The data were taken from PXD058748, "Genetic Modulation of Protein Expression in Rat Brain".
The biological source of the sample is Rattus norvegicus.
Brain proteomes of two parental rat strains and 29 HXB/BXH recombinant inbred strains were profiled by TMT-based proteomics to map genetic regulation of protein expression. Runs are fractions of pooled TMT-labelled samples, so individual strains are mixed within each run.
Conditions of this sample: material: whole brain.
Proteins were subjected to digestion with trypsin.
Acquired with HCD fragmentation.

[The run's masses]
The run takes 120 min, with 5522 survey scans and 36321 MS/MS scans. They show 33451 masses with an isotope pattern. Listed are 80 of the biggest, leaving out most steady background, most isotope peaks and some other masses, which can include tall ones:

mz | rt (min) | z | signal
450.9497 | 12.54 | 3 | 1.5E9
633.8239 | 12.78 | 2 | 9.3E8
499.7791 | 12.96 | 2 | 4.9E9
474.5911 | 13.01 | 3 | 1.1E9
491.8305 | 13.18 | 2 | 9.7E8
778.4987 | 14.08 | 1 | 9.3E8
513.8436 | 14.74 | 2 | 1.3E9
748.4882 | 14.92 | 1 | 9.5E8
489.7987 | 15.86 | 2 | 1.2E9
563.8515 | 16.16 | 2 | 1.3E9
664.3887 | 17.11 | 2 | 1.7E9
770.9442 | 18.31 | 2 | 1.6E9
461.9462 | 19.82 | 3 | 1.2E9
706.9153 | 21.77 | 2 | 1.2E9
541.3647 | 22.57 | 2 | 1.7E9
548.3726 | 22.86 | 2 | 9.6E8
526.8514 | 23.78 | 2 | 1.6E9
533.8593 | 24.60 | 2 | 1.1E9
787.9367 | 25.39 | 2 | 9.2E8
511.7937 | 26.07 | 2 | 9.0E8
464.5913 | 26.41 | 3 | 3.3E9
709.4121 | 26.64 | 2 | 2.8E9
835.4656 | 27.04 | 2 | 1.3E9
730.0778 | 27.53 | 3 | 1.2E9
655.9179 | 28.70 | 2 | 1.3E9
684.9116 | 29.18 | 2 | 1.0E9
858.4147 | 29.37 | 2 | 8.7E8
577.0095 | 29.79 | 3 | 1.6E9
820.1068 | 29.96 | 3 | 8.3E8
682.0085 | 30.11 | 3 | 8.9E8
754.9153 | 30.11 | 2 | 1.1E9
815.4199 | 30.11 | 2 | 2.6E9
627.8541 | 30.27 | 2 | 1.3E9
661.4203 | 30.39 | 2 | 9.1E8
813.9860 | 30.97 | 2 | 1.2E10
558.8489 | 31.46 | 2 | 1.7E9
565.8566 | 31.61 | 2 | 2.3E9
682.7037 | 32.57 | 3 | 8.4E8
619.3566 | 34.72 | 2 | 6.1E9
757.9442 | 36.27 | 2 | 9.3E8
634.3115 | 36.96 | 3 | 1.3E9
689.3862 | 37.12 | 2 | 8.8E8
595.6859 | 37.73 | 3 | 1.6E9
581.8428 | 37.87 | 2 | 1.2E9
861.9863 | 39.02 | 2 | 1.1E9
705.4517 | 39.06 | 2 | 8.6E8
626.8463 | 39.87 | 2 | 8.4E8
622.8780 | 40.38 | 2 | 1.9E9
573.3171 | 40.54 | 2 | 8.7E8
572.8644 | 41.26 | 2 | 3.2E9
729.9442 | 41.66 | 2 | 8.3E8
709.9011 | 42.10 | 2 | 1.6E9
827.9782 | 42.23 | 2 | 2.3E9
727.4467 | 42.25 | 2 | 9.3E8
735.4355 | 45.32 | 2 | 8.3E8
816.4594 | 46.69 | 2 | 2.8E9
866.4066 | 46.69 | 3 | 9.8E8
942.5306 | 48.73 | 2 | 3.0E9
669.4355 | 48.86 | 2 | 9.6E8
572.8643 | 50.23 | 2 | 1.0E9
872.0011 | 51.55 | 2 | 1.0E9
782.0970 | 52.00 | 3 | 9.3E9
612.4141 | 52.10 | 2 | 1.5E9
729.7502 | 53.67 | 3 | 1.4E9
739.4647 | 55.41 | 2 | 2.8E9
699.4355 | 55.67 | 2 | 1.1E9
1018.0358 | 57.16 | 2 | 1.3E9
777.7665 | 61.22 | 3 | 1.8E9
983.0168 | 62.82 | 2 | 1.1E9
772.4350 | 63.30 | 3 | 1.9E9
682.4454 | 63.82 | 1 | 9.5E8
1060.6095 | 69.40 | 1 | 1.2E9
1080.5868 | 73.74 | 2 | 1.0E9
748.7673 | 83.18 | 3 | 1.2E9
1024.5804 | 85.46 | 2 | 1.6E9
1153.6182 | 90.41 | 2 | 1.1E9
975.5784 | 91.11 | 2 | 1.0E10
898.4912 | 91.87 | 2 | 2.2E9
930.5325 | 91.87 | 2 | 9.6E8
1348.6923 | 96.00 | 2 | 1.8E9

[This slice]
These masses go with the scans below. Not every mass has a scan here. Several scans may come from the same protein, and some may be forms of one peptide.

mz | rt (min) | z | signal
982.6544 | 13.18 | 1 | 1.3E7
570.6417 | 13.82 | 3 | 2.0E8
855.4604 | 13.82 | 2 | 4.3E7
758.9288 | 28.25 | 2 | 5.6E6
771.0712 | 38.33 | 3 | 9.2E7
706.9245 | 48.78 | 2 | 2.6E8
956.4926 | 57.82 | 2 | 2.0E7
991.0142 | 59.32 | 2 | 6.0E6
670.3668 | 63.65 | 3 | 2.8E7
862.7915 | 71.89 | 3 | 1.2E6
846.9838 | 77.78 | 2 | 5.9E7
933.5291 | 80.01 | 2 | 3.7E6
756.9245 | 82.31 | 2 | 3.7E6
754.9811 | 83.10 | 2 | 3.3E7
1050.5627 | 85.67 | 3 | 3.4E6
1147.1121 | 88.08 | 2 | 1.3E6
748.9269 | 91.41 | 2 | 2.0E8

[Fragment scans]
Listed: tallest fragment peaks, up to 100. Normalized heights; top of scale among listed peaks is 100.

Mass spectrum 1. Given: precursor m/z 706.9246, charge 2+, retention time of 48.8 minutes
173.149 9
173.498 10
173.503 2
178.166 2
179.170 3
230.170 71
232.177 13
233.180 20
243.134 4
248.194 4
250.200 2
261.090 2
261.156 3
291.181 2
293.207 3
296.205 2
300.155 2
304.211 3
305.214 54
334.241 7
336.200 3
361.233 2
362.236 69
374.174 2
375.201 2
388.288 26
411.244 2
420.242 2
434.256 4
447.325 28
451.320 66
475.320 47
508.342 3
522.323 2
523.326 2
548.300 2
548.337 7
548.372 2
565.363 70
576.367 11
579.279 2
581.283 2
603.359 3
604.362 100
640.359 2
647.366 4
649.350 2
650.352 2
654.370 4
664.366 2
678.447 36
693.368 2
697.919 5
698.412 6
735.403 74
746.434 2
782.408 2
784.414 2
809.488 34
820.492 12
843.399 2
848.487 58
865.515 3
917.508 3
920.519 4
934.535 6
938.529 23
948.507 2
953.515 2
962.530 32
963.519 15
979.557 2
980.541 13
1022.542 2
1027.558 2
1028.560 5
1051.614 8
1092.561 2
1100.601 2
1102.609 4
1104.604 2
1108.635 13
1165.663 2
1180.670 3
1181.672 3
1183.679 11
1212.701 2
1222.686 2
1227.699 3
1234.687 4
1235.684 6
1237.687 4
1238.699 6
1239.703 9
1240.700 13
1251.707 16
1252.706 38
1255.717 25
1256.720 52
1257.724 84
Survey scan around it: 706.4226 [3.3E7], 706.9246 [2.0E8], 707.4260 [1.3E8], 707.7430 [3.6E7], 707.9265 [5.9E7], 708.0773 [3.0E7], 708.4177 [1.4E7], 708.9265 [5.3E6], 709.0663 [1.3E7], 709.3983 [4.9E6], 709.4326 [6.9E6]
Possible sequences:
- [TMTpro]-GIEMLNK[TMTpro], high
Peak annotations:
* 451.32 = y1
* 565.36 = y2
* 678.45 = y3
* 809.49 = y4
* 938.53 = y5
* 1051.61 = y6
* 362.24 = b1
* 475.32 = b2
* 604.36 = b3
* 735.40 = b4
* 848.49 = b5
* 962.53 = b6
* 548.34 = y2-NH3
* 920.52 = y5-H2O
* 334.24 = a1
* 447.33 = a2
* 576.37 = a3
* 820.49 = a5
* 934.54 = a6
* 697.92 = prec-H2O²⁺
* 698.41 = prec-NH3²⁺
* 243.13 = int. IE
* 261.09 = int. EM
* 374.17 = int. IEM
* 305.21 = tag ion

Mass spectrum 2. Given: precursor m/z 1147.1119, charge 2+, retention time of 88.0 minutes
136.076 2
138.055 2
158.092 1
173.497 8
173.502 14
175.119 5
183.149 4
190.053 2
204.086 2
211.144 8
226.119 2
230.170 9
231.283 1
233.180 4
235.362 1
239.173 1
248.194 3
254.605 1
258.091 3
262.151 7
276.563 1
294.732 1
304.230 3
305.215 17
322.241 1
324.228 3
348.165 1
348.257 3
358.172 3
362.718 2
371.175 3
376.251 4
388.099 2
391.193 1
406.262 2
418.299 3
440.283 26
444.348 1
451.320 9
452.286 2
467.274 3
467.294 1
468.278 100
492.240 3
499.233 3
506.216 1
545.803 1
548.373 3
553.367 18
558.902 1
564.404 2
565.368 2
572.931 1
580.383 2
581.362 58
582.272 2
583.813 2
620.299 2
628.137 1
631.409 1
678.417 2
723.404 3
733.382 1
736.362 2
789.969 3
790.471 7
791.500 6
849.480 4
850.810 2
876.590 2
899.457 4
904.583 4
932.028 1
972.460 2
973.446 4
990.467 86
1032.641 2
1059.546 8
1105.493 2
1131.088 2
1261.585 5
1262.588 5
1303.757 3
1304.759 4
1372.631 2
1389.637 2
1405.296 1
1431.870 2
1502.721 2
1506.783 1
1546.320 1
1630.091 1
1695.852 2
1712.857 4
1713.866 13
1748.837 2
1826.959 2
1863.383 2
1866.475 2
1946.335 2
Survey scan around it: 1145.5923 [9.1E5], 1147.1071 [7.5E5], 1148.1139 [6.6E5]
Possible sequences:
- [TMTpro]-YIPLIQGVDPC[Carbamidomethyl]LQTESR, high
Peak annotations:
* 175.12 = y1
* 262.15 = y2
* 391.19 = y3
* 492.24 = y4
* 620.30 = y5
* 733.38 = y6
* 990.47 = y8
* 1105.49 = y9
* 1261.59 = y11
* 1389.64 = y12
* 1502.72 = y13
* 1712.86 = y15
* 468.28 = b1
* 581.36 = b2
* 678.42 = b3
* 791.50 = b4
* 904.58 = b5
* 1032.64 = b6
* 1303.76 = b9
* 158.09 = y1-NH3
* 972.46 = y8-H2O
* 973.45 = y8-NH3
* 440.28 = a1
* 553.37 = a2
* 876.59 = a5
* 183.15 = int. IP-CO
* 211.14 = int. IP
* 258.09 = int. PC[Carbamidomethyl]
* 324.23 = int. IPL
* 371.18 = int. PC[Carbamidomethyl]L
* 452.29 = int. PLIQ
* 499.23 = int. PC[Carbamidomethyl]LQ
* 136.08 = Imm-Y
* 305.22 = tag ion
* 1262.59 = y11 13C
* 1304.76 = b9 13C

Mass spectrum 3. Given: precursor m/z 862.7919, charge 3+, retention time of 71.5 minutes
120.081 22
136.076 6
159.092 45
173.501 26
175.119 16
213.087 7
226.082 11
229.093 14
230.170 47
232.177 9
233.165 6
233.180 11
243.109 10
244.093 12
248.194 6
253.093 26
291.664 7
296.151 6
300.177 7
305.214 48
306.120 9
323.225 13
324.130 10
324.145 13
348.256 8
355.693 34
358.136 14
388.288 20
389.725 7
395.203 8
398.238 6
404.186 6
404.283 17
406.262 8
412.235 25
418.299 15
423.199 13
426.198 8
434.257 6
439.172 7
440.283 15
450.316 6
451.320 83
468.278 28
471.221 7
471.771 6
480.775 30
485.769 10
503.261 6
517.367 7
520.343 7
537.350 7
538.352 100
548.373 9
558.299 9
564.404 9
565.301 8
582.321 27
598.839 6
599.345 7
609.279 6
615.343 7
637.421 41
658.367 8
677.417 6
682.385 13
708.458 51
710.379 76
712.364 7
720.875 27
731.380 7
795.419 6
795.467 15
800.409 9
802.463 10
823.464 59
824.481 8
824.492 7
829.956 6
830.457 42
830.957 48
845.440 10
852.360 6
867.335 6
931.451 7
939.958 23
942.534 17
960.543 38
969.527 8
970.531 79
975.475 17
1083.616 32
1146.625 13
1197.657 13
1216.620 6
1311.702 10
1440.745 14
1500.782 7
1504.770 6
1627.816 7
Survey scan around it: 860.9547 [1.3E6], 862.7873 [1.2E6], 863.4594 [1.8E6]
Possible sequences:
- [TMTpro]-YNQLFINNEWHDAVSK[TMTpro], high
Peak annotations:
* 451.32 = y1
* 538.35 = y2
* 637.42 = y3
* 708.46 = y4
* 960.54 = y6
* 480.78 = y6²⁺
* 1146.63 = y7
* 468.28 = b1
* 582.32 = b2
* 710.38 = b3
* 823.46 = b4
* 970.53 = b5
* 1083.62 = b6
* 1197.66 = b7
* 1311.70 = b8
* 1440.75 = b9
* 939.96 = b12²⁺
* 975.48 = b13²⁺
* 520.34 = y2-H2O
* 942.53 = y6-H2O
* 471.77 = y6-H2O²⁺
* 800.41 = y11-NH3²⁺
* 931.45 = b12-NH3²⁺
* 440.28 = a1
* 682.39 = a3
* 795.47 = a4
* 226.08 = int. NE-H2O
* 229.09 = int. NN
* 243.11 = int. NQ
* 244.09 = int. NE
* 253.09 = int. HD
* 296.15 = int. WH-CO
* 324.13 = int. HDA
* 324.15 = int. WH
* 358.14 = int. NNE
* 423.20 = int. HDAV
* 439.17 = int. WHD
* 471.22 = int. INNE
* 503.26 = int. NQLF
* 120.08 = Imm-F
* 136.08 = Imm-Y
* 159.09 = Imm-W
* 305.21 = tag ion

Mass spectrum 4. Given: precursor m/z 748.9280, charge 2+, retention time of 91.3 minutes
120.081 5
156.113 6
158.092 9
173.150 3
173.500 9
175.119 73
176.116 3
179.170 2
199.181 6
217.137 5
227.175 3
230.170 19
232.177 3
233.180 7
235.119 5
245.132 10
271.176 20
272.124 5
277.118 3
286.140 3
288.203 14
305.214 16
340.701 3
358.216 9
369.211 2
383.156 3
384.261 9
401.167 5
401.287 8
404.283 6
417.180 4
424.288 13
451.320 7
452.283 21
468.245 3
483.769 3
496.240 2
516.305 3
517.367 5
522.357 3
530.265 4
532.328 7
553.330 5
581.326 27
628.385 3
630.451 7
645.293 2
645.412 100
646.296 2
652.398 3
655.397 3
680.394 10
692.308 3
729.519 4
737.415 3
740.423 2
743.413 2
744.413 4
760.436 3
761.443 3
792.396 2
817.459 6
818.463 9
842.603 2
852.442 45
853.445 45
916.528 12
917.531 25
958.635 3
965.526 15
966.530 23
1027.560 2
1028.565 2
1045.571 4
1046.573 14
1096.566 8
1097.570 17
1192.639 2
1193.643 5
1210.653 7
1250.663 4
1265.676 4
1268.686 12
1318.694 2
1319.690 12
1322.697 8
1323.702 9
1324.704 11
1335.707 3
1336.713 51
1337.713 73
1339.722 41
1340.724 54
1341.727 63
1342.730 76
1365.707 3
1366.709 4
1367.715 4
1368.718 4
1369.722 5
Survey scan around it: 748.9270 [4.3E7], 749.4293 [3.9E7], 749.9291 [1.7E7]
Possible sequences:
- [TMTpro]-FEVGDIMLIR, high
Peak annotations:
* 175.12 = y1
* 288.20 = y2
* 401.29 = y3
* 532.33 = y4
* 645.41 = y5
* 760.44 = y6
* 817.46 = y7
* 916.53 = y8
* 1045.57 = y9
* 452.28 = b1
* 581.33 = b2
* 680.39 = b3
* 737.42 = b4
* 852.44 = b5
* 965.53 = b6
* 1096.57 = b7
* 158.09 = y1-NH3
* 271.18 = y2-NH3
* 384.26 = y3-NH3
* 628.39 = y5-NH3
* 743.41 = y6-NH3
* 1027.56 = y9-H2O
* 424.29 = a1
* 553.33 = a2
* 652.40 = a3
* 272.12 = int. VGD
* 286.14 = int. EVG
* 358.22 = int. IML
* 401.17 = int. EVGD
* 417.18 = int. GDIM
* 120.08 = Imm-F
* 305.21 = tag ion
* 853.45 = b5 13C
* 1028.57 = y9-H2O 13C

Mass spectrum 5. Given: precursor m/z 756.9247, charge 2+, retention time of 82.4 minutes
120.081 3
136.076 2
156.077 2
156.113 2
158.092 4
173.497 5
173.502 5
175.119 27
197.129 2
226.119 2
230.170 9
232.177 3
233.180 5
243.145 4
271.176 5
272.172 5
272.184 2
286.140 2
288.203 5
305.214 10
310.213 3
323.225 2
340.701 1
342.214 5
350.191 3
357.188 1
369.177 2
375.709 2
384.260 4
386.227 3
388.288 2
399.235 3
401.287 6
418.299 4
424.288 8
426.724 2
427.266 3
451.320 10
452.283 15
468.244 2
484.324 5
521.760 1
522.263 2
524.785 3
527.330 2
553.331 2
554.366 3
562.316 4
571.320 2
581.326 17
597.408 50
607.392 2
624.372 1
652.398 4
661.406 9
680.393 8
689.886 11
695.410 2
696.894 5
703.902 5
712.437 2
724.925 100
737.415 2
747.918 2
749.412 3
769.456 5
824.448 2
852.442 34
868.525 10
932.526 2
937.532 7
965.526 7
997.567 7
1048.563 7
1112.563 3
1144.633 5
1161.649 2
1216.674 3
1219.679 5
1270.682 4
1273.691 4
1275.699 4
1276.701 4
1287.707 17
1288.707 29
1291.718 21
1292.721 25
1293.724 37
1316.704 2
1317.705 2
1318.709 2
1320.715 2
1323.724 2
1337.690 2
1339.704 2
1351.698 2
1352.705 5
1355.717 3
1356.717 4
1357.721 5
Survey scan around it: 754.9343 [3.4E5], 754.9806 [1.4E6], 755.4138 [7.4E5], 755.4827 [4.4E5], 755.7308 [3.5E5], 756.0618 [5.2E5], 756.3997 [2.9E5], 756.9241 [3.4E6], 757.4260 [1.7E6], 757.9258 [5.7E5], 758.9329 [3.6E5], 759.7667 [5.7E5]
Compared with scan 4, this peptide measures about 15.99 Da heavier. Recurring here: that scan's b2, b3, b4, b5, b6, y1, y2 and y3. Moved by the same mass: scan 4's b7 to 1112.56, y5 to 661.41, y8 to 932.53.
Possible sequences:
- [TMTpro]-FEVGDIM[Oxidation]LIR, high
Peak annotations:
* 175.12 = y1
* 288.20 = y2
* 401.29 = y3
* 661.41 = y5
* 932.53 = y8
* 452.28 = b1
* 581.33 = b2
* 680.39 = b3
* 737.42 = b4
* 852.44 = b5
* 965.53 = b6
* 1112.56 = b7
* 158.09 = y1-NH3
* 271.18 = y2-NH3
* 384.26 = y3-NH3
* 484.32 = y4-CH4SO
* 597.41 = y5-CH4SO
* 712.44 = y6-CH4SO
* 769.46 = y7-CH4SO
* 868.53 = y8-CH4SO
* 997.57 = y9-CH4SO
* 1048.56 = b7-CH4SO
* 1161.65 = b8-CH4SO
* 1320.72 = b9-H2O
* 424.29 = a1
* 553.33 = a2
* 652.40 = a3
* 824.45 = a5
* 937.53 = a6
* 724.93 = prec-CH4SO²⁺
* 747.92 = prec-H2O²⁺
* 286.14 = int. EVG
* 120.08 = Imm-F
* 305.21 = tag ion

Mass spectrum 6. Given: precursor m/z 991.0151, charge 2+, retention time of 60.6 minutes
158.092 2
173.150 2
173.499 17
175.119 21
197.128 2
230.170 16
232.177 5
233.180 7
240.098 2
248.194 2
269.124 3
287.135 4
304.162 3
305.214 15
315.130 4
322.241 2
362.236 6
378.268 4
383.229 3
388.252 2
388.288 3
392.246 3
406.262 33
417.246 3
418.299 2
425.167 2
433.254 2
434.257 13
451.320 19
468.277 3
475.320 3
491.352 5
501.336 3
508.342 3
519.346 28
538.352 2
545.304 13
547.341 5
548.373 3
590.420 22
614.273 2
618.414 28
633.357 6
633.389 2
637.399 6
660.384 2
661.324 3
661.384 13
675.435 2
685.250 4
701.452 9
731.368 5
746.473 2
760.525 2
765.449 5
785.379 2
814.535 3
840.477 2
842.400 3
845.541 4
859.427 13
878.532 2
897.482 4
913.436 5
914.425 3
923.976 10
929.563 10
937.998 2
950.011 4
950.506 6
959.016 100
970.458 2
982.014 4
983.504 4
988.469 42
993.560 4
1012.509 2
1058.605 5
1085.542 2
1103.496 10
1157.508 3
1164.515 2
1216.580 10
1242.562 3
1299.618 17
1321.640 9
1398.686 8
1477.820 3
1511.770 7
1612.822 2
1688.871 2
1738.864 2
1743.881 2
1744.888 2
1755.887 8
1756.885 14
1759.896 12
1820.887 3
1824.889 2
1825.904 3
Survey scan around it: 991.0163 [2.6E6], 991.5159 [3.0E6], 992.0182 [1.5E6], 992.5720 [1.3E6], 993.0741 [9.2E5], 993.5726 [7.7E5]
Possible sequences:
- [TMTpro]-TLVM[Oxidation]LDEQGEQLER, high
Peak annotations:
* 175.12 = y1
* 304.16 = y2
* 417.25 = y3
* 545.30 = y4
* 731.37 = y6
* 859.43 = y7
* 988.47 = y8
* 1103.50 = y9
* 1216.58 = y10
* 406.26 = b1
* 519.35 = b2
* 618.41 = b3
* 765.45 = b4
* 878.53 = b5
* 993.56 = b6
* 158.09 = y1-NH3
* 287.14 = y2-NH3
* 842.40 = y7-NH3
* 970.46 = y8-H2O
* 1299.62 = y11-CH4SO
* 1398.69 = y12-CH4SO
* 1511.77 = y13-CH4SO
* 501.34 = b2-H2O
* 701.45 = b4-CH4SO
* 814.54 = b5-CH4SO
* 929.56 = b6-CH4SO
* 1058.61 = b7-CH4SO
* 378.27 = a1
* 491.35 = a2
* 590.42 = a3
* 959.02 = prec-CH4SO²⁺
* 982.01 = prec-H2O²⁺
* 315.13 = int. EQG
* 305.21 = tag ion

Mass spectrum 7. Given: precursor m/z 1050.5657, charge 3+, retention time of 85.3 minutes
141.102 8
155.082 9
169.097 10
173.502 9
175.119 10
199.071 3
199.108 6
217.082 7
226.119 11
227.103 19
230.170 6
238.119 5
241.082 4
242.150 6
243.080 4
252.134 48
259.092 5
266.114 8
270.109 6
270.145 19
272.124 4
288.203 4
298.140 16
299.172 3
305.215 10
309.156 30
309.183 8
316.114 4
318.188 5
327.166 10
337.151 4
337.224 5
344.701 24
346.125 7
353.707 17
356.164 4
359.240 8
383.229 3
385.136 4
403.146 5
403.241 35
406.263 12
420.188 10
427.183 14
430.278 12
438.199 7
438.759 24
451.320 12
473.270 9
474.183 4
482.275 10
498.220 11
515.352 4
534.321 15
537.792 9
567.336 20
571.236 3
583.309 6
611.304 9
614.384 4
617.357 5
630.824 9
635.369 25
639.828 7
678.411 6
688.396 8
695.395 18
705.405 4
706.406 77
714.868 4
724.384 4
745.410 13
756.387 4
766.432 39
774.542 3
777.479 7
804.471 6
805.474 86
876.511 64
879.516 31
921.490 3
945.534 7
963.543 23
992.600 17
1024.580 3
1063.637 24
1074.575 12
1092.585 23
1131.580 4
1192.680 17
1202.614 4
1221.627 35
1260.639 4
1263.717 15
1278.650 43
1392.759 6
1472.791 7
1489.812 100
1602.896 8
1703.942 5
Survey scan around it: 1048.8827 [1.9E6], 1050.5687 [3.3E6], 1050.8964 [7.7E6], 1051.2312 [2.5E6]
Possible sequences:
- [TMTpro]-TQTAVASEEGPATLPEAEALLAQHAALR, high
Peak annotations:
* 175.12 = y1
* 288.20 = y2
* 359.24 = y3
* 430.28 = y4
* 567.34 = y5
* 695.40 = y6
* 766.43 = y7
* 879.52 = y8
* 992.60 = y9
* 1063.64 = y10
* 1192.68 = y11
* 1263.72 = y12
* 1392.76 = y13
* 1489.81 = y14
* 745.41 = y14²⁺
* 1602.90 = y15
* 1703.94 = y16
* 406.26 = b1
* 534.32 = b2
* 635.37 = b3
* 706.41 = b4
* 805.47 = b5
* 876.51 = b6
* 963.54 = b7
* 1092.59 = b8
* 1221.63 = b9
* 1278.65 = b10
* 1472.79 = y14-NH3
* 617.36 = b3-H2O
* 688.40 = b4-H2O
* 945.53 = b7-H2O
* 1074.58 = b8-H2O
* 1260.64 = b10-H2O
* 678.41 = a4
* 777.48 = a5
* 141.10 = int. PA-CO
* 155.08 = int. GP
* 169.10 = int. PA
* 199.07 = int. SE-H2O
* 199.11 = int. PE-CO
* 217.08 = int. SE
* 226.12 = int. GPA
* 227.10 = int. PE
* 241.08 = int. EE-H2O
* 242.15 = int. AVA
* 252.13 = int. PAT-H2O
* 259.09 = int. EE
* 270.15 = int. PAT
* 272.12 = int. AEA
* 298.14 = int. PEA
* 316.11 = int. EEG
* 327.17 = int. GPAT
* 346.13 = int. SEE
* 383.23 = int. PATL
* 403.15 = int. SEEG
* 427.18 = int. PEAE
* 498.22 = int. PEAEA
* 611.30 = int. PEAEAL
* 305.22 = tag ion

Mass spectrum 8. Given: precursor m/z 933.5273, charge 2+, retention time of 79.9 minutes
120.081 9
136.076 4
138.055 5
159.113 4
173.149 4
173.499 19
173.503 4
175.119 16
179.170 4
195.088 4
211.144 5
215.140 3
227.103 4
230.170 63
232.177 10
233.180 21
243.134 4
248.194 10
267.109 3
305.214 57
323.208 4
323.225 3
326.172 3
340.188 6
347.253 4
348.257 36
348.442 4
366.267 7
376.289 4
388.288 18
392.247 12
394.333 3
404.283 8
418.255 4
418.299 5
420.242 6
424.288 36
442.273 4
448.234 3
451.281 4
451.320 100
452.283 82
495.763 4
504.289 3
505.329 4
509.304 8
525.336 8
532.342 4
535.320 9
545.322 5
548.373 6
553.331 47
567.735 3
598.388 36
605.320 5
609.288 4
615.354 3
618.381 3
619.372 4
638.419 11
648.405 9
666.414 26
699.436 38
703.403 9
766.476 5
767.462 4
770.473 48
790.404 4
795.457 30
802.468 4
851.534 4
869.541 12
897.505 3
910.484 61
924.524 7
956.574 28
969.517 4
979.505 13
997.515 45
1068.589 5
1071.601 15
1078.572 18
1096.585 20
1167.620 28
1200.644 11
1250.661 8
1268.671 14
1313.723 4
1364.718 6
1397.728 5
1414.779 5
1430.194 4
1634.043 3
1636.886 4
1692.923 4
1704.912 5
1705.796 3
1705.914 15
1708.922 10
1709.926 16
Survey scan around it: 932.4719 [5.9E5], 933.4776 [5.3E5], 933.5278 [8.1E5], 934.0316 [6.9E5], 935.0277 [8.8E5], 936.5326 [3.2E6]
Possible sequences:
- [TMTpro]-FTIEDSVATFK[TMTpro], high
Peak annotations:
* 451.32 = y1
* 598.39 = y2
* 699.44 = y3
* 770.47 = y4
* 869.54 = y5
* 956.57 = y6
* 1071.60 = y7
* 1200.64 = y8
* 1313.72 = y9
* 1414.78 = y10
* 452.28 = b1
* 553.33 = b2
* 666.41 = b3
* 795.46 = b4
* 910.48 = b5
* 997.52 = b6
* 1096.59 = b7
* 1167.62 = b8
* 1268.67 = b9
* 851.53 = y5-H2O
* 535.32 = b2-H2O
* 648.41 = b3-H2O
* 979.51 = b6-H2O
* 1078.57 = b7-H2O
* 1250.66 = b9-H2O
* 1397.73 = b10-H2O
* 424.29 = a1
* 525.34 = a2
* 638.42 = a3
* 767.46 = a4
* 969.52 = a6
* 1068.59 = a7
* 924.52 = prec-H2O²⁺
* 215.14 = int. TI
* 243.13 = int. IE
* 120.08 = Imm-F
* 305.21 = tag ion

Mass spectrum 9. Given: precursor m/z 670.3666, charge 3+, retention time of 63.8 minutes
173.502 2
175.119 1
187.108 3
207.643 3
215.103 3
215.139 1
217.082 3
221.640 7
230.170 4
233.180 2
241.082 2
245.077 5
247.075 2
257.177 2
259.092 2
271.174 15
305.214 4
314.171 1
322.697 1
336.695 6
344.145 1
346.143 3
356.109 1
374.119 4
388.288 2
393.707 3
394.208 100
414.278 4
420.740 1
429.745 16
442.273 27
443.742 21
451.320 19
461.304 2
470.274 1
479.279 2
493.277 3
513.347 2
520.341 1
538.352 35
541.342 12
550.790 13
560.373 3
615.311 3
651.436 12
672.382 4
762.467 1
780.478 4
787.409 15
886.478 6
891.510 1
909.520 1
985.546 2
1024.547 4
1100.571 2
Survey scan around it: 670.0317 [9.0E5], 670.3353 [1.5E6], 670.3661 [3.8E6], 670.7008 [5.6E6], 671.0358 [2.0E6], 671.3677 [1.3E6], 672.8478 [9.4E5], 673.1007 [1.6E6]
Possible sequences:
- [TMTpro]-HVMDVVDEELSK[TMTpro], high
Peak annotations:
* 451.32 = y1
* 538.35 = y2
* 651.44 = y3
* 780.48 = y4
* 909.52 = y5
* 1024.55 = y6
* 442.27 = b1
* 221.64 = b1²⁺
* 541.34 = b2
* 271.17 = b2²⁺
* 672.38 = b3
* 336.70 = b3²⁺
* 787.41 = b4
* 394.21 = b4²⁺
* 886.48 = b5
* 443.74 = b5²⁺
* 985.55 = b6
* 493.28 = b6²⁺
* 1100.57 = b7
* 550.79 = b7²⁺
* 615.31 = b8²⁺
* 520.34 = y2-H2O
* 762.47 = y4-H2O
* 891.51 = y5-H2O
* 414.28 = a1
* 513.35 = a2
* 187.11 = int. DV-CO
* 215.10 = int. DV
* 217.08 = int. DE-CO
* 241.08 = int. EE-H2O
* 245.08 = int. DE
* 247.08 = int. MD
* 259.09 = int. EE
* 314.17 = int. DVV
* 344.15 = int. VDE
* 346.14 = int. VMD
* 356.11 = int. DEE-H2O
* 374.12 = int. DEE
* 305.21 = tag ion

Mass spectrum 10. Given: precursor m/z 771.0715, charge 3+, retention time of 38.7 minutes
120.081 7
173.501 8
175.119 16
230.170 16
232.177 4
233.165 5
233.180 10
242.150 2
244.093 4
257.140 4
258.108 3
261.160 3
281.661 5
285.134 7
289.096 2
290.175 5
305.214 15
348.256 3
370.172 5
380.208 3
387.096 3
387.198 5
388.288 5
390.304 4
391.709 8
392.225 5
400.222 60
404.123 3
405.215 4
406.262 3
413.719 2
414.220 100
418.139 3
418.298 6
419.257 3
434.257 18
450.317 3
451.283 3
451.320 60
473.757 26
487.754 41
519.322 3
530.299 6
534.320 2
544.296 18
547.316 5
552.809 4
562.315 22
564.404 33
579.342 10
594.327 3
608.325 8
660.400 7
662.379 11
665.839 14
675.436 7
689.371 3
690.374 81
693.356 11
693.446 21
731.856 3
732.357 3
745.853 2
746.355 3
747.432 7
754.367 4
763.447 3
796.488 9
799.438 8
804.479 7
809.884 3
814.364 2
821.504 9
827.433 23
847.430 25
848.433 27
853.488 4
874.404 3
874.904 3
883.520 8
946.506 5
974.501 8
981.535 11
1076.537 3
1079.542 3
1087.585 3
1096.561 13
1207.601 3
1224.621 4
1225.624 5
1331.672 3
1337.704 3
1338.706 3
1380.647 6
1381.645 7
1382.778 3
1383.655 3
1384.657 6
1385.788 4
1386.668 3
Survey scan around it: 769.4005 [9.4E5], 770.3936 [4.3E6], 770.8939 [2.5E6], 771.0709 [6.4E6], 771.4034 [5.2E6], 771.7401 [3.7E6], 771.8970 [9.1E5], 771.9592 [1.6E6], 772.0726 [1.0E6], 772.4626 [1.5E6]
Possible sequences:
- [TMTpro]-EQQHFLQDC[Carbamidomethyl]QELK[TMTpro], high
Peak annotations:
* 451.32 = y1
* 564.40 = y2
* 693.45 = y3
* 821.50 = y4
* 981.54 = y5
* 1096.56 = y6
* 1224.62 = y7
* 1337.70 = y8
* 434.26 = b1
* 562.32 = b2
* 690.37 = b3
* 827.43 = b4
* 414.22 = b4²⁺
* 974.50 = b5
* 487.75 = b5²⁺
* 1087.59 = b6
* 544.30 = b6²⁺
* 608.33 = b7²⁺
* 665.84 = b8²⁺
* 745.85 = b9²⁺
* 809.88 = b10²⁺
* 874.40 = b11²⁺
* 675.44 = y3-H2O
* 804.48 = y4-NH3
* 1079.54 = y6-NH3
* 1207.60 = y7-NH3
* 405.22 = b4-H2O²⁺
* 406.26 = a1
* 534.32 = a2
* 662.38 = a3
* 799.44 = a4
* 946.51 = a5
* 233.17 = int. FL-CO
* 242.15 = int. LQ
* 244.09 = int. QD
* 257.14 = int. HF-CO
* 258.11 = int. QE
* 261.16 = int. FL
* 285.13 = int. HF
* 289.10 = int. C[Carbamidomethyl]Q
* 404.12 = int. QDC[Carbamidomethyl]
* 418.14 = int. C[Carbamidomethyl]QE
* 120.08 = Imm-F
* 305.21 = tag ion
* 746.36 = b9²⁺ 13C
* 874.90 = b11²⁺ 13C
* 1225.62 = y7 13C
* 1338.71 = y8 13C

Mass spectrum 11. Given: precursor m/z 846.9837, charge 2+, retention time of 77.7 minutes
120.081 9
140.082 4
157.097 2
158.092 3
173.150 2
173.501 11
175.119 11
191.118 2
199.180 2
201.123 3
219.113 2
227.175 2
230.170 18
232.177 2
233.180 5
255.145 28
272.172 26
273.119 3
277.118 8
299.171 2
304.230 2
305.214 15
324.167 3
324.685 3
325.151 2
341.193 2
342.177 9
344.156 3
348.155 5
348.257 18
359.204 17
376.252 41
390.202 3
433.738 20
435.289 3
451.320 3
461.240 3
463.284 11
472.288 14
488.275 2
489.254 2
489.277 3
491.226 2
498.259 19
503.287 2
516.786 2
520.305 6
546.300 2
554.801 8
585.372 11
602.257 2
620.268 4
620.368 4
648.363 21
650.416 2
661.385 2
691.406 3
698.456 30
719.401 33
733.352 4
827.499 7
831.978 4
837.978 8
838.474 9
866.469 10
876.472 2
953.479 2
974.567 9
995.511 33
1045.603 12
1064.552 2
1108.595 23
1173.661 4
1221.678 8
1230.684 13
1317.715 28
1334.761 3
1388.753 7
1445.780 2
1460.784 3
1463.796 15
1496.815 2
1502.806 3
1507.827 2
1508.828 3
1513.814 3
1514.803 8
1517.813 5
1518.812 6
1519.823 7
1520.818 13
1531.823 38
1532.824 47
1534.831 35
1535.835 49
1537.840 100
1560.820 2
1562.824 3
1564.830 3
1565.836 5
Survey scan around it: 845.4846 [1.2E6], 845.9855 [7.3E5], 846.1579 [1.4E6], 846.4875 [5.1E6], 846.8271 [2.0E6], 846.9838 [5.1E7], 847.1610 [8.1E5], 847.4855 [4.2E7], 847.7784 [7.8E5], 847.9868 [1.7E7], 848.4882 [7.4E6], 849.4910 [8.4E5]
Possible sequences:
- [TMTpro]-ASGQAFELILSPR, high
Peak annotations:
* 175.12 = y1
* 272.17 = y2
* 359.20 = y3
* 472.29 = y4
* 585.37 = y5
* 698.46 = y6
* 827.50 = y7
* 974.57 = y8
* 1045.60 = y9
* 1173.66 = y10
* 1230.68 = y11
* 1317.72 = y12
* 376.25 = b1
* 463.28 = b2
* 520.31 = b3
* 648.36 = b4
* 719.40 = b5
* 866.47 = b6
* 995.51 = b7
* 1108.60 = b8
* 1221.68 = b9
* 1334.76 = b10
* 158.09 = y1-NH3
* 255.15 = y2-NH3
* 341.19 = y3-H2O
* 342.18 = y3-NH3
* 348.26 = a1
* 435.29 = a2
* 620.37 = a4
* 691.41 = a5
* 837.98 = prec-H2O²⁺
* 838.47 = prec-NH3²⁺
* 191.12 = int. AF-CO
* 199.18 = int. LI-CO
* 201.12 = int. LS
* 219.11 = int. AF
* 227.18 = int. LI
* 273.12 = int. SGQ
* 277.12 = int. FE
* 344.16 = int. SGQA
* 348.16 = int. AFE
* 390.20 = int. FEL
* 461.24 = int. AFEL
* 503.29 = int. FELI
* 120.08 = Imm-F
* 305.21 = tag ion

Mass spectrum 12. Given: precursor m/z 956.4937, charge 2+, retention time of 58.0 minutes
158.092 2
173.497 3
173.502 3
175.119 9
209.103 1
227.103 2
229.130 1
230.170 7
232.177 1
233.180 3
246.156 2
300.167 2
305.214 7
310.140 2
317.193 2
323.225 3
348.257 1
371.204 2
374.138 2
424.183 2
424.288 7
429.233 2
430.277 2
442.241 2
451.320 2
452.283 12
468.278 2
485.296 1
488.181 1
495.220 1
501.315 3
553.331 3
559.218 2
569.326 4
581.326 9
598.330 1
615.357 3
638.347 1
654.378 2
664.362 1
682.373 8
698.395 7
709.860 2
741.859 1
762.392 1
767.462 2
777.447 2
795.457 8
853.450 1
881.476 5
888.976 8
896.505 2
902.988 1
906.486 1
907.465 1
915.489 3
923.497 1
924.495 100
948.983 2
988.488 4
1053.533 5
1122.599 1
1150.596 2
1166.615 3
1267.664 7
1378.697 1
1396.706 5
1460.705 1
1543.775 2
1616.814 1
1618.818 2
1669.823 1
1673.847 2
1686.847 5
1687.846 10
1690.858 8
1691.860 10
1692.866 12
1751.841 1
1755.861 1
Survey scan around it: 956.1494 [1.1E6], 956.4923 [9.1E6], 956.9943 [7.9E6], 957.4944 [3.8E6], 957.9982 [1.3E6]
Possible sequences:
- [TMTpro]-FETLEPEM[Oxidation]NALAAR, high
Peak annotations:
* 175.12 = y1
* 246.16 = y2
* 317.19 = y3
* 430.28 = y4
* 501.32 = y5
* 615.36 = y6
* 762.39 = y7
* 988.49 = y9
* 1460.71 = y13
* 452.28 = b1
* 581.33 = b2
* 682.37 = b3
* 795.46 = b4
* 924.50 = b5
* 1150.60 = b7
* 158.09 = y1-NH3
* 229.13 = y2-NH3
* 300.17 = y3-NH3
* 598.33 = y6-NH3
* 698.40 = y7-CH4SO
* 1053.53 = y10-CH4SO
* 1166.62 = y11-CH4SO
* 1267.66 = y12-CH4SO
* 1396.71 = y13-CH4SO
* 664.36 = b3-H2O
* 777.45 = b4-H2O
* 906.49 = b5-H2O
* 424.29 = a1
* 553.33 = a2
* 654.38 = a3
* 767.46 = a4
* 896.51 = a5
* 1122.60 = a7
* 227.10 = int. EP
* 374.14 = int. PEM[Oxidation]
* 488.18 = int. PEM[Oxidation]N
* 559.22 = int. PEM[Oxidation]NA
* 305.21 = tag ion

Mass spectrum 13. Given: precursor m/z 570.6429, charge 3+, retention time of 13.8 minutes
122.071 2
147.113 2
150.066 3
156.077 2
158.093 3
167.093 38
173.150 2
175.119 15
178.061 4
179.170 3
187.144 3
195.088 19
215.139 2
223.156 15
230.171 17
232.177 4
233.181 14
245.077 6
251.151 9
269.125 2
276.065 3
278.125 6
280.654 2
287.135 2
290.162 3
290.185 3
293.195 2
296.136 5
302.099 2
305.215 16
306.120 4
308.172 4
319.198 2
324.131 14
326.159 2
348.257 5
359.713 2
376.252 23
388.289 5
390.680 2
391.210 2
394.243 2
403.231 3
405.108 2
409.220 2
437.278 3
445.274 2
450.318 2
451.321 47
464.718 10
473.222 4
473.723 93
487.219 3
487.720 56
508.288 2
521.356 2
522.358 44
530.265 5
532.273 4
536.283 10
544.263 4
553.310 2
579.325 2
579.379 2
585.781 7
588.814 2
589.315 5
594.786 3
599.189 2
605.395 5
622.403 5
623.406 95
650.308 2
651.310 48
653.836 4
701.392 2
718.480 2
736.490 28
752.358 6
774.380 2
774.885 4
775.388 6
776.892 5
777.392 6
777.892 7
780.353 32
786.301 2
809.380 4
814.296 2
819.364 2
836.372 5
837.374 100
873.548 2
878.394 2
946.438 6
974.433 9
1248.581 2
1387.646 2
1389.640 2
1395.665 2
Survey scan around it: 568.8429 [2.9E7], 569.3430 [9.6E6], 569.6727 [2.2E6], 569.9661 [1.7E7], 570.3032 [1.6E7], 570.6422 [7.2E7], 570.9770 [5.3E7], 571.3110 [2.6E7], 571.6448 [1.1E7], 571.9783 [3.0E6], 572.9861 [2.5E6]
Possible sequences:
- [TMTpro]-AC[Carbamidomethyl]DEGHITAK[TMTpro], high
Peak annotations:
* 451.32 = y1
* 522.36 = y2
* 623.41 = y3
* 736.49 = y4
* 873.55 = y5
* 437.28 = y5²⁺
* 376.25 = b1
* 536.28 = b2
* 651.31 = b3
* 780.35 = b4
* 837.37 = b5
* 974.43 = b6
* 487.72 = b6²⁺
* 544.26 = b7²⁺
* 594.79 = b8²⁺
* 605.40 = y3-H2O
* 718.48 = y4-H2O
* 819.36 = b5-H2O
* 585.78 = b8-H2O²⁺
* 348.26 = a1
* 508.29 = a2
* 752.36 = a4
* 809.38 = a5
* 946.44 = a6
* 167.09 = int. GH-CO
* 187.14 = int. IT-CO
* 195.09 = int. GH
* 215.14 = int. IT
* 223.16 = int. HI-CO
* 245.08 = int. DE
* 251.15 = int. HI
* 276.07 = int. C[Carbamidomethyl]D
* 302.10 = int. DEG
* 306.12 = int. EGH-H2O
* 308.17 = int. GHI
* 324.13 = int. EGH
* 405.11 = int. C[Carbamidomethyl]DE
* 409.22 = int. GHIT
* 305.22 = tag ion

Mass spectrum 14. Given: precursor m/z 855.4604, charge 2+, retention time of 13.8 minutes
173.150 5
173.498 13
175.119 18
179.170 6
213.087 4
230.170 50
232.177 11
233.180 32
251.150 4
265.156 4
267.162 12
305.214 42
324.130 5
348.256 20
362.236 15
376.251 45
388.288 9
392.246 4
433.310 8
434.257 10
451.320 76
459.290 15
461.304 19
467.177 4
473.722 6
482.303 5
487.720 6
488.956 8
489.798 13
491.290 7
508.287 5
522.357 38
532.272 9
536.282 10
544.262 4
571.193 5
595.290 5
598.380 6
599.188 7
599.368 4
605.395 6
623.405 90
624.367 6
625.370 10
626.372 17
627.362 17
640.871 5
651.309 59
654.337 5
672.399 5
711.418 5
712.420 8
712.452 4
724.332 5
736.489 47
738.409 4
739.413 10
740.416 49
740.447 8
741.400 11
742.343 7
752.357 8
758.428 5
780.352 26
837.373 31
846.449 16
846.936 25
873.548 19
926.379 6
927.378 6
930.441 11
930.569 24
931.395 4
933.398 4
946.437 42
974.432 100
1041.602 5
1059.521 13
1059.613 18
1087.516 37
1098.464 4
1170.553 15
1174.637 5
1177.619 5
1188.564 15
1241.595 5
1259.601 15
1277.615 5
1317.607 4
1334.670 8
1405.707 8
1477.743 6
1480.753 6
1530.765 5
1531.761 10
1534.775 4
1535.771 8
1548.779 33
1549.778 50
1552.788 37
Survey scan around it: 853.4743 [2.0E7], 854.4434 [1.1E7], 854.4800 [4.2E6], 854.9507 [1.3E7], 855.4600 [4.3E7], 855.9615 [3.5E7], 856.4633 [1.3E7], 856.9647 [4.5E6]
The same neutral mass as scan 13, at another charge and at about the same time. Recurring here: that scan's b6, b6²⁺, b7²⁺, y1, y2, y3, y4 and y5.
Possible sequences:
- [TMTpro]-AC[Carbamidomethyl]DEGHITAK[TMTpro], high
Peak annotations:
* 451.32 = y1
* 522.36 = y2
* 623.41 = y3
* 736.49 = y4
* 873.55 = y5
* 930.57 = y6
* 1059.61 = y7
* 1174.64 = y8
* 1334.67 = y9
* 376.25 = b1
* 536.28 = b2
* 651.31 = b3
* 780.35 = b4
* 837.37 = b5
* 974.43 = b6
* 487.72 = b6²⁺
* 1087.52 = b7
* 544.26 = b7²⁺
* 1188.56 = b8
* 1259.60 = b9
* 433.31 = y1-H2O
* 605.40 = y3-H2O
* 1041.60 = y7-H2O
* 1170.55 = b8-H2O
* 1241.60 = b9-H2O
* 348.26 = a1
* 508.29 = a2
* 752.36 = a4
* 946.44 = a6
* 1059.52 = a7
* 846.45 = prec-H2O²⁺
* 251.15 = int. HI
* 324.13 = int. EGH
* 305.21 = tag ion

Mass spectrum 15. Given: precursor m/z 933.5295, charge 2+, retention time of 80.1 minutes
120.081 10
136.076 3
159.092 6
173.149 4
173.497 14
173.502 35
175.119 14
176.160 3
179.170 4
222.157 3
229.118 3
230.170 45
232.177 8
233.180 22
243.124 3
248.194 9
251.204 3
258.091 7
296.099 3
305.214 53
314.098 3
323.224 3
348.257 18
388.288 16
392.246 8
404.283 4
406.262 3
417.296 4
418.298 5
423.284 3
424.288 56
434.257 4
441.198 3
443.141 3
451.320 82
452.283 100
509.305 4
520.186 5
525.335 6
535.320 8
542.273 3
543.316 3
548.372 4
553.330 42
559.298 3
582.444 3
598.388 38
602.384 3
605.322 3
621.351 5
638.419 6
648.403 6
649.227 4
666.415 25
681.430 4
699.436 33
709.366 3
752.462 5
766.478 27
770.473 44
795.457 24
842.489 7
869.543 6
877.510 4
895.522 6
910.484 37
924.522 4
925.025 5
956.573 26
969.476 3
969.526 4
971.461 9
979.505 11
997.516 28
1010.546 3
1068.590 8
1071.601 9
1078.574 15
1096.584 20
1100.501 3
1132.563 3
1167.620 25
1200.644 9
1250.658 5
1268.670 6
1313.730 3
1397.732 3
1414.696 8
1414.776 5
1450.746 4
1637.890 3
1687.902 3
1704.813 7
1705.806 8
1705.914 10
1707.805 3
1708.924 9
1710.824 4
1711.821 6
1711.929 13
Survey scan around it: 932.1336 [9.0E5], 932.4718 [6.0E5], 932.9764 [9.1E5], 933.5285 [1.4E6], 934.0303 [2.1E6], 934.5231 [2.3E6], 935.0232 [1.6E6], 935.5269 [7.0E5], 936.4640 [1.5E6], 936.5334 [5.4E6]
The same precursor as scan 8 and at about the same time. The peaks in common include scan 8's y3, y4, y5, y6, y7, y8, y9 and y10.
Possible sequences:
- [TMTpro]-FTIEDSVATFK[TMTpro], high
Peak annotations:
* 451.32 = y1
* 598.39 = y2
* 699.44 = y3
* 770.47 = y4
* 869.54 = y5
* 956.57 = y6
* 1071.60 = y7
* 1200.64 = y8
* 1313.73 = y9
* 1414.78 = y10
* 452.28 = b1
* 553.33 = b2
* 666.42 = b3
* 795.46 = b4
* 910.48 = b5
* 997.52 = b6
* 1096.58 = b7
* 1167.62 = b8
* 1268.67 = b9
* 681.43 = y3-H2O
* 752.46 = y4-H2O
* 535.32 = b2-H2O
* 648.40 = b3-H2O
* 979.51 = b6-H2O
* 1078.57 = b7-H2O
* 1250.66 = b9-H2O
* 1397.73 = b10-H2O
* 424.29 = a1
* 525.34 = a2
* 638.42 = a3
* 969.53 = a6
* 1068.59 = a7
* 924.52 = prec-H2O²⁺
* 120.08 = Imm-F
* 305.21 = tag ion
* 925.03 = prec-H2O²⁺ 13C

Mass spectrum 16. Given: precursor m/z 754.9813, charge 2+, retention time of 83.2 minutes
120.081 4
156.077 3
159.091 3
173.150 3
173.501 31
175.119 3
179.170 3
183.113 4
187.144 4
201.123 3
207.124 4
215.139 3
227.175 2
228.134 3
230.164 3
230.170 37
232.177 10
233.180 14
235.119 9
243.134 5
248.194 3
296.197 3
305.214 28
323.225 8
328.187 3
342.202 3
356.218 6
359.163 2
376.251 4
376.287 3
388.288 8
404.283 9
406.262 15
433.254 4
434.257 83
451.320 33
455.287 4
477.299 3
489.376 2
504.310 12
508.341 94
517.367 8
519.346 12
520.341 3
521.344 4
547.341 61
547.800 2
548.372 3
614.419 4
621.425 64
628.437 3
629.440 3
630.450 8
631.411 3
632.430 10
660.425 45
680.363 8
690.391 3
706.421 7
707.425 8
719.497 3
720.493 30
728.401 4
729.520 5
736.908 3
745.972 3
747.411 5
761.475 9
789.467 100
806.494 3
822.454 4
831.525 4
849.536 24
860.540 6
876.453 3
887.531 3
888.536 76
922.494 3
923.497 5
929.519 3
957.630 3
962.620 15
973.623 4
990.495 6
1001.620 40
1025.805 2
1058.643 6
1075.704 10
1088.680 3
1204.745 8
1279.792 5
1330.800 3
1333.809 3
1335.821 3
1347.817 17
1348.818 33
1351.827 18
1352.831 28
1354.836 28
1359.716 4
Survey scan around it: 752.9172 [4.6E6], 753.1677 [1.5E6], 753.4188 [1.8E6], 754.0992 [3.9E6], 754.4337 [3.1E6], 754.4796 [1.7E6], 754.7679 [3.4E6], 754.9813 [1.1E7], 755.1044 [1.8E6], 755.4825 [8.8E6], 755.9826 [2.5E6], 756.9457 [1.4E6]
Possible sequences:
- [TMTpro]-ELLEVIGK[TMTpro], high
Peak annotations:
* 451.32 = y1
* 508.34 = y2
* 621.43 = y3
* 720.49 = y4
* 849.54 = y5
* 962.62 = y6
* 1075.70 = y7
* 434.26 = b1
* 547.34 = b2
* 660.43 = b3
* 789.47 = b4
* 888.54 = b5
* 1001.62 = b6
* 1058.64 = b7
* 831.53 = y5-H2O
* 406.26 = a1
* 519.35 = a2
* 632.43 = a3
* 761.48 = a4
* 860.54 = a5
* 973.62 = a6
* 745.97 = prec-H2O²⁺
* 215.14 = int. LE-CO
* 227.18 = int. LL
* 243.13 = int. LE
* 342.20 = int. LEV
* 356.22 = int. LLE
* 455.29 = int. LLEV
* 305.21 = tag ion

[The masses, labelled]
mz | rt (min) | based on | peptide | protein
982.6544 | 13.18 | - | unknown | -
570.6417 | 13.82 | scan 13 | [TMTpro]-AC[Carbamidomethyl]DEGHITAK[TMTpro] | Ivd
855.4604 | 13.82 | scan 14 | [TMTpro]-AC[Carbamidomethyl]DEGHITAK[TMTpro] | Ivd
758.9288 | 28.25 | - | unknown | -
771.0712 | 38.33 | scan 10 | [TMTpro]-EQQHFLQDC[Carbamidomethyl]QELK[TMTpro] | Sptbn2
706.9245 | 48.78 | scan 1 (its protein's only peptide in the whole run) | [TMTpro]-GIEMLNK[TMTpro] | Itih3 (rests on one peptide)
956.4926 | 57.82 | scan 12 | [TMTpro]-FETLEPEM[Oxidation]NALAAR | Sptbn2
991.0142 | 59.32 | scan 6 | [TMTpro]-TLVM[Oxidation]LDEQGEQLER | Snap25
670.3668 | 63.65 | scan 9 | [TMTpro]-HVMDVVDEELSK[TMTpro] | Lonp1
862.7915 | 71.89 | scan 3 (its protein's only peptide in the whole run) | [TMTpro]-YNQLFINNEWHDAVSK[TMTpro] | Aldh1b1 (rests on one peptide)
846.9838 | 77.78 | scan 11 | [TMTpro]-ASGQAFELILSPR | Stmn1
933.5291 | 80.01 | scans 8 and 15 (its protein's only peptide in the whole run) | [TMTpro]-FTIEDSVATFK[TMTpro] | Rasa2 (rests on one peptide)
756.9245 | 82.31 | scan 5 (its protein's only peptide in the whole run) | [TMTpro]-FEVGDIM[Oxidation]LIR | Pnp (rests on one peptide)
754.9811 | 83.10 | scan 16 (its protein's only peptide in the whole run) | [TMTpro]-ELLEVIGK[TMTpro] | Ankmy2 (rests on one peptide)
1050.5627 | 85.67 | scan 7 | [TMTpro]-TQTAVASEEGPATLPEAEALLAQHAALR | Sptbn2
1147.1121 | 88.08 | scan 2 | [TMTpro]-YIPLIQGVDPC[Carbamidomethyl]LQTESR | Dip2a
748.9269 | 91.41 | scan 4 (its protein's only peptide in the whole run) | [TMTpro]-FEVGDIMLIR | Pnp (rests on one peptide)

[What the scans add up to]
- Scans 7, 10 and 12: 3 peptides of Spectrin beta chain, non-erythrocytic 2 (Sptbn2, Q9QWN8). These scans cover residues 894-907, 1084-1111 and 1279-1291 of its 2388 residues.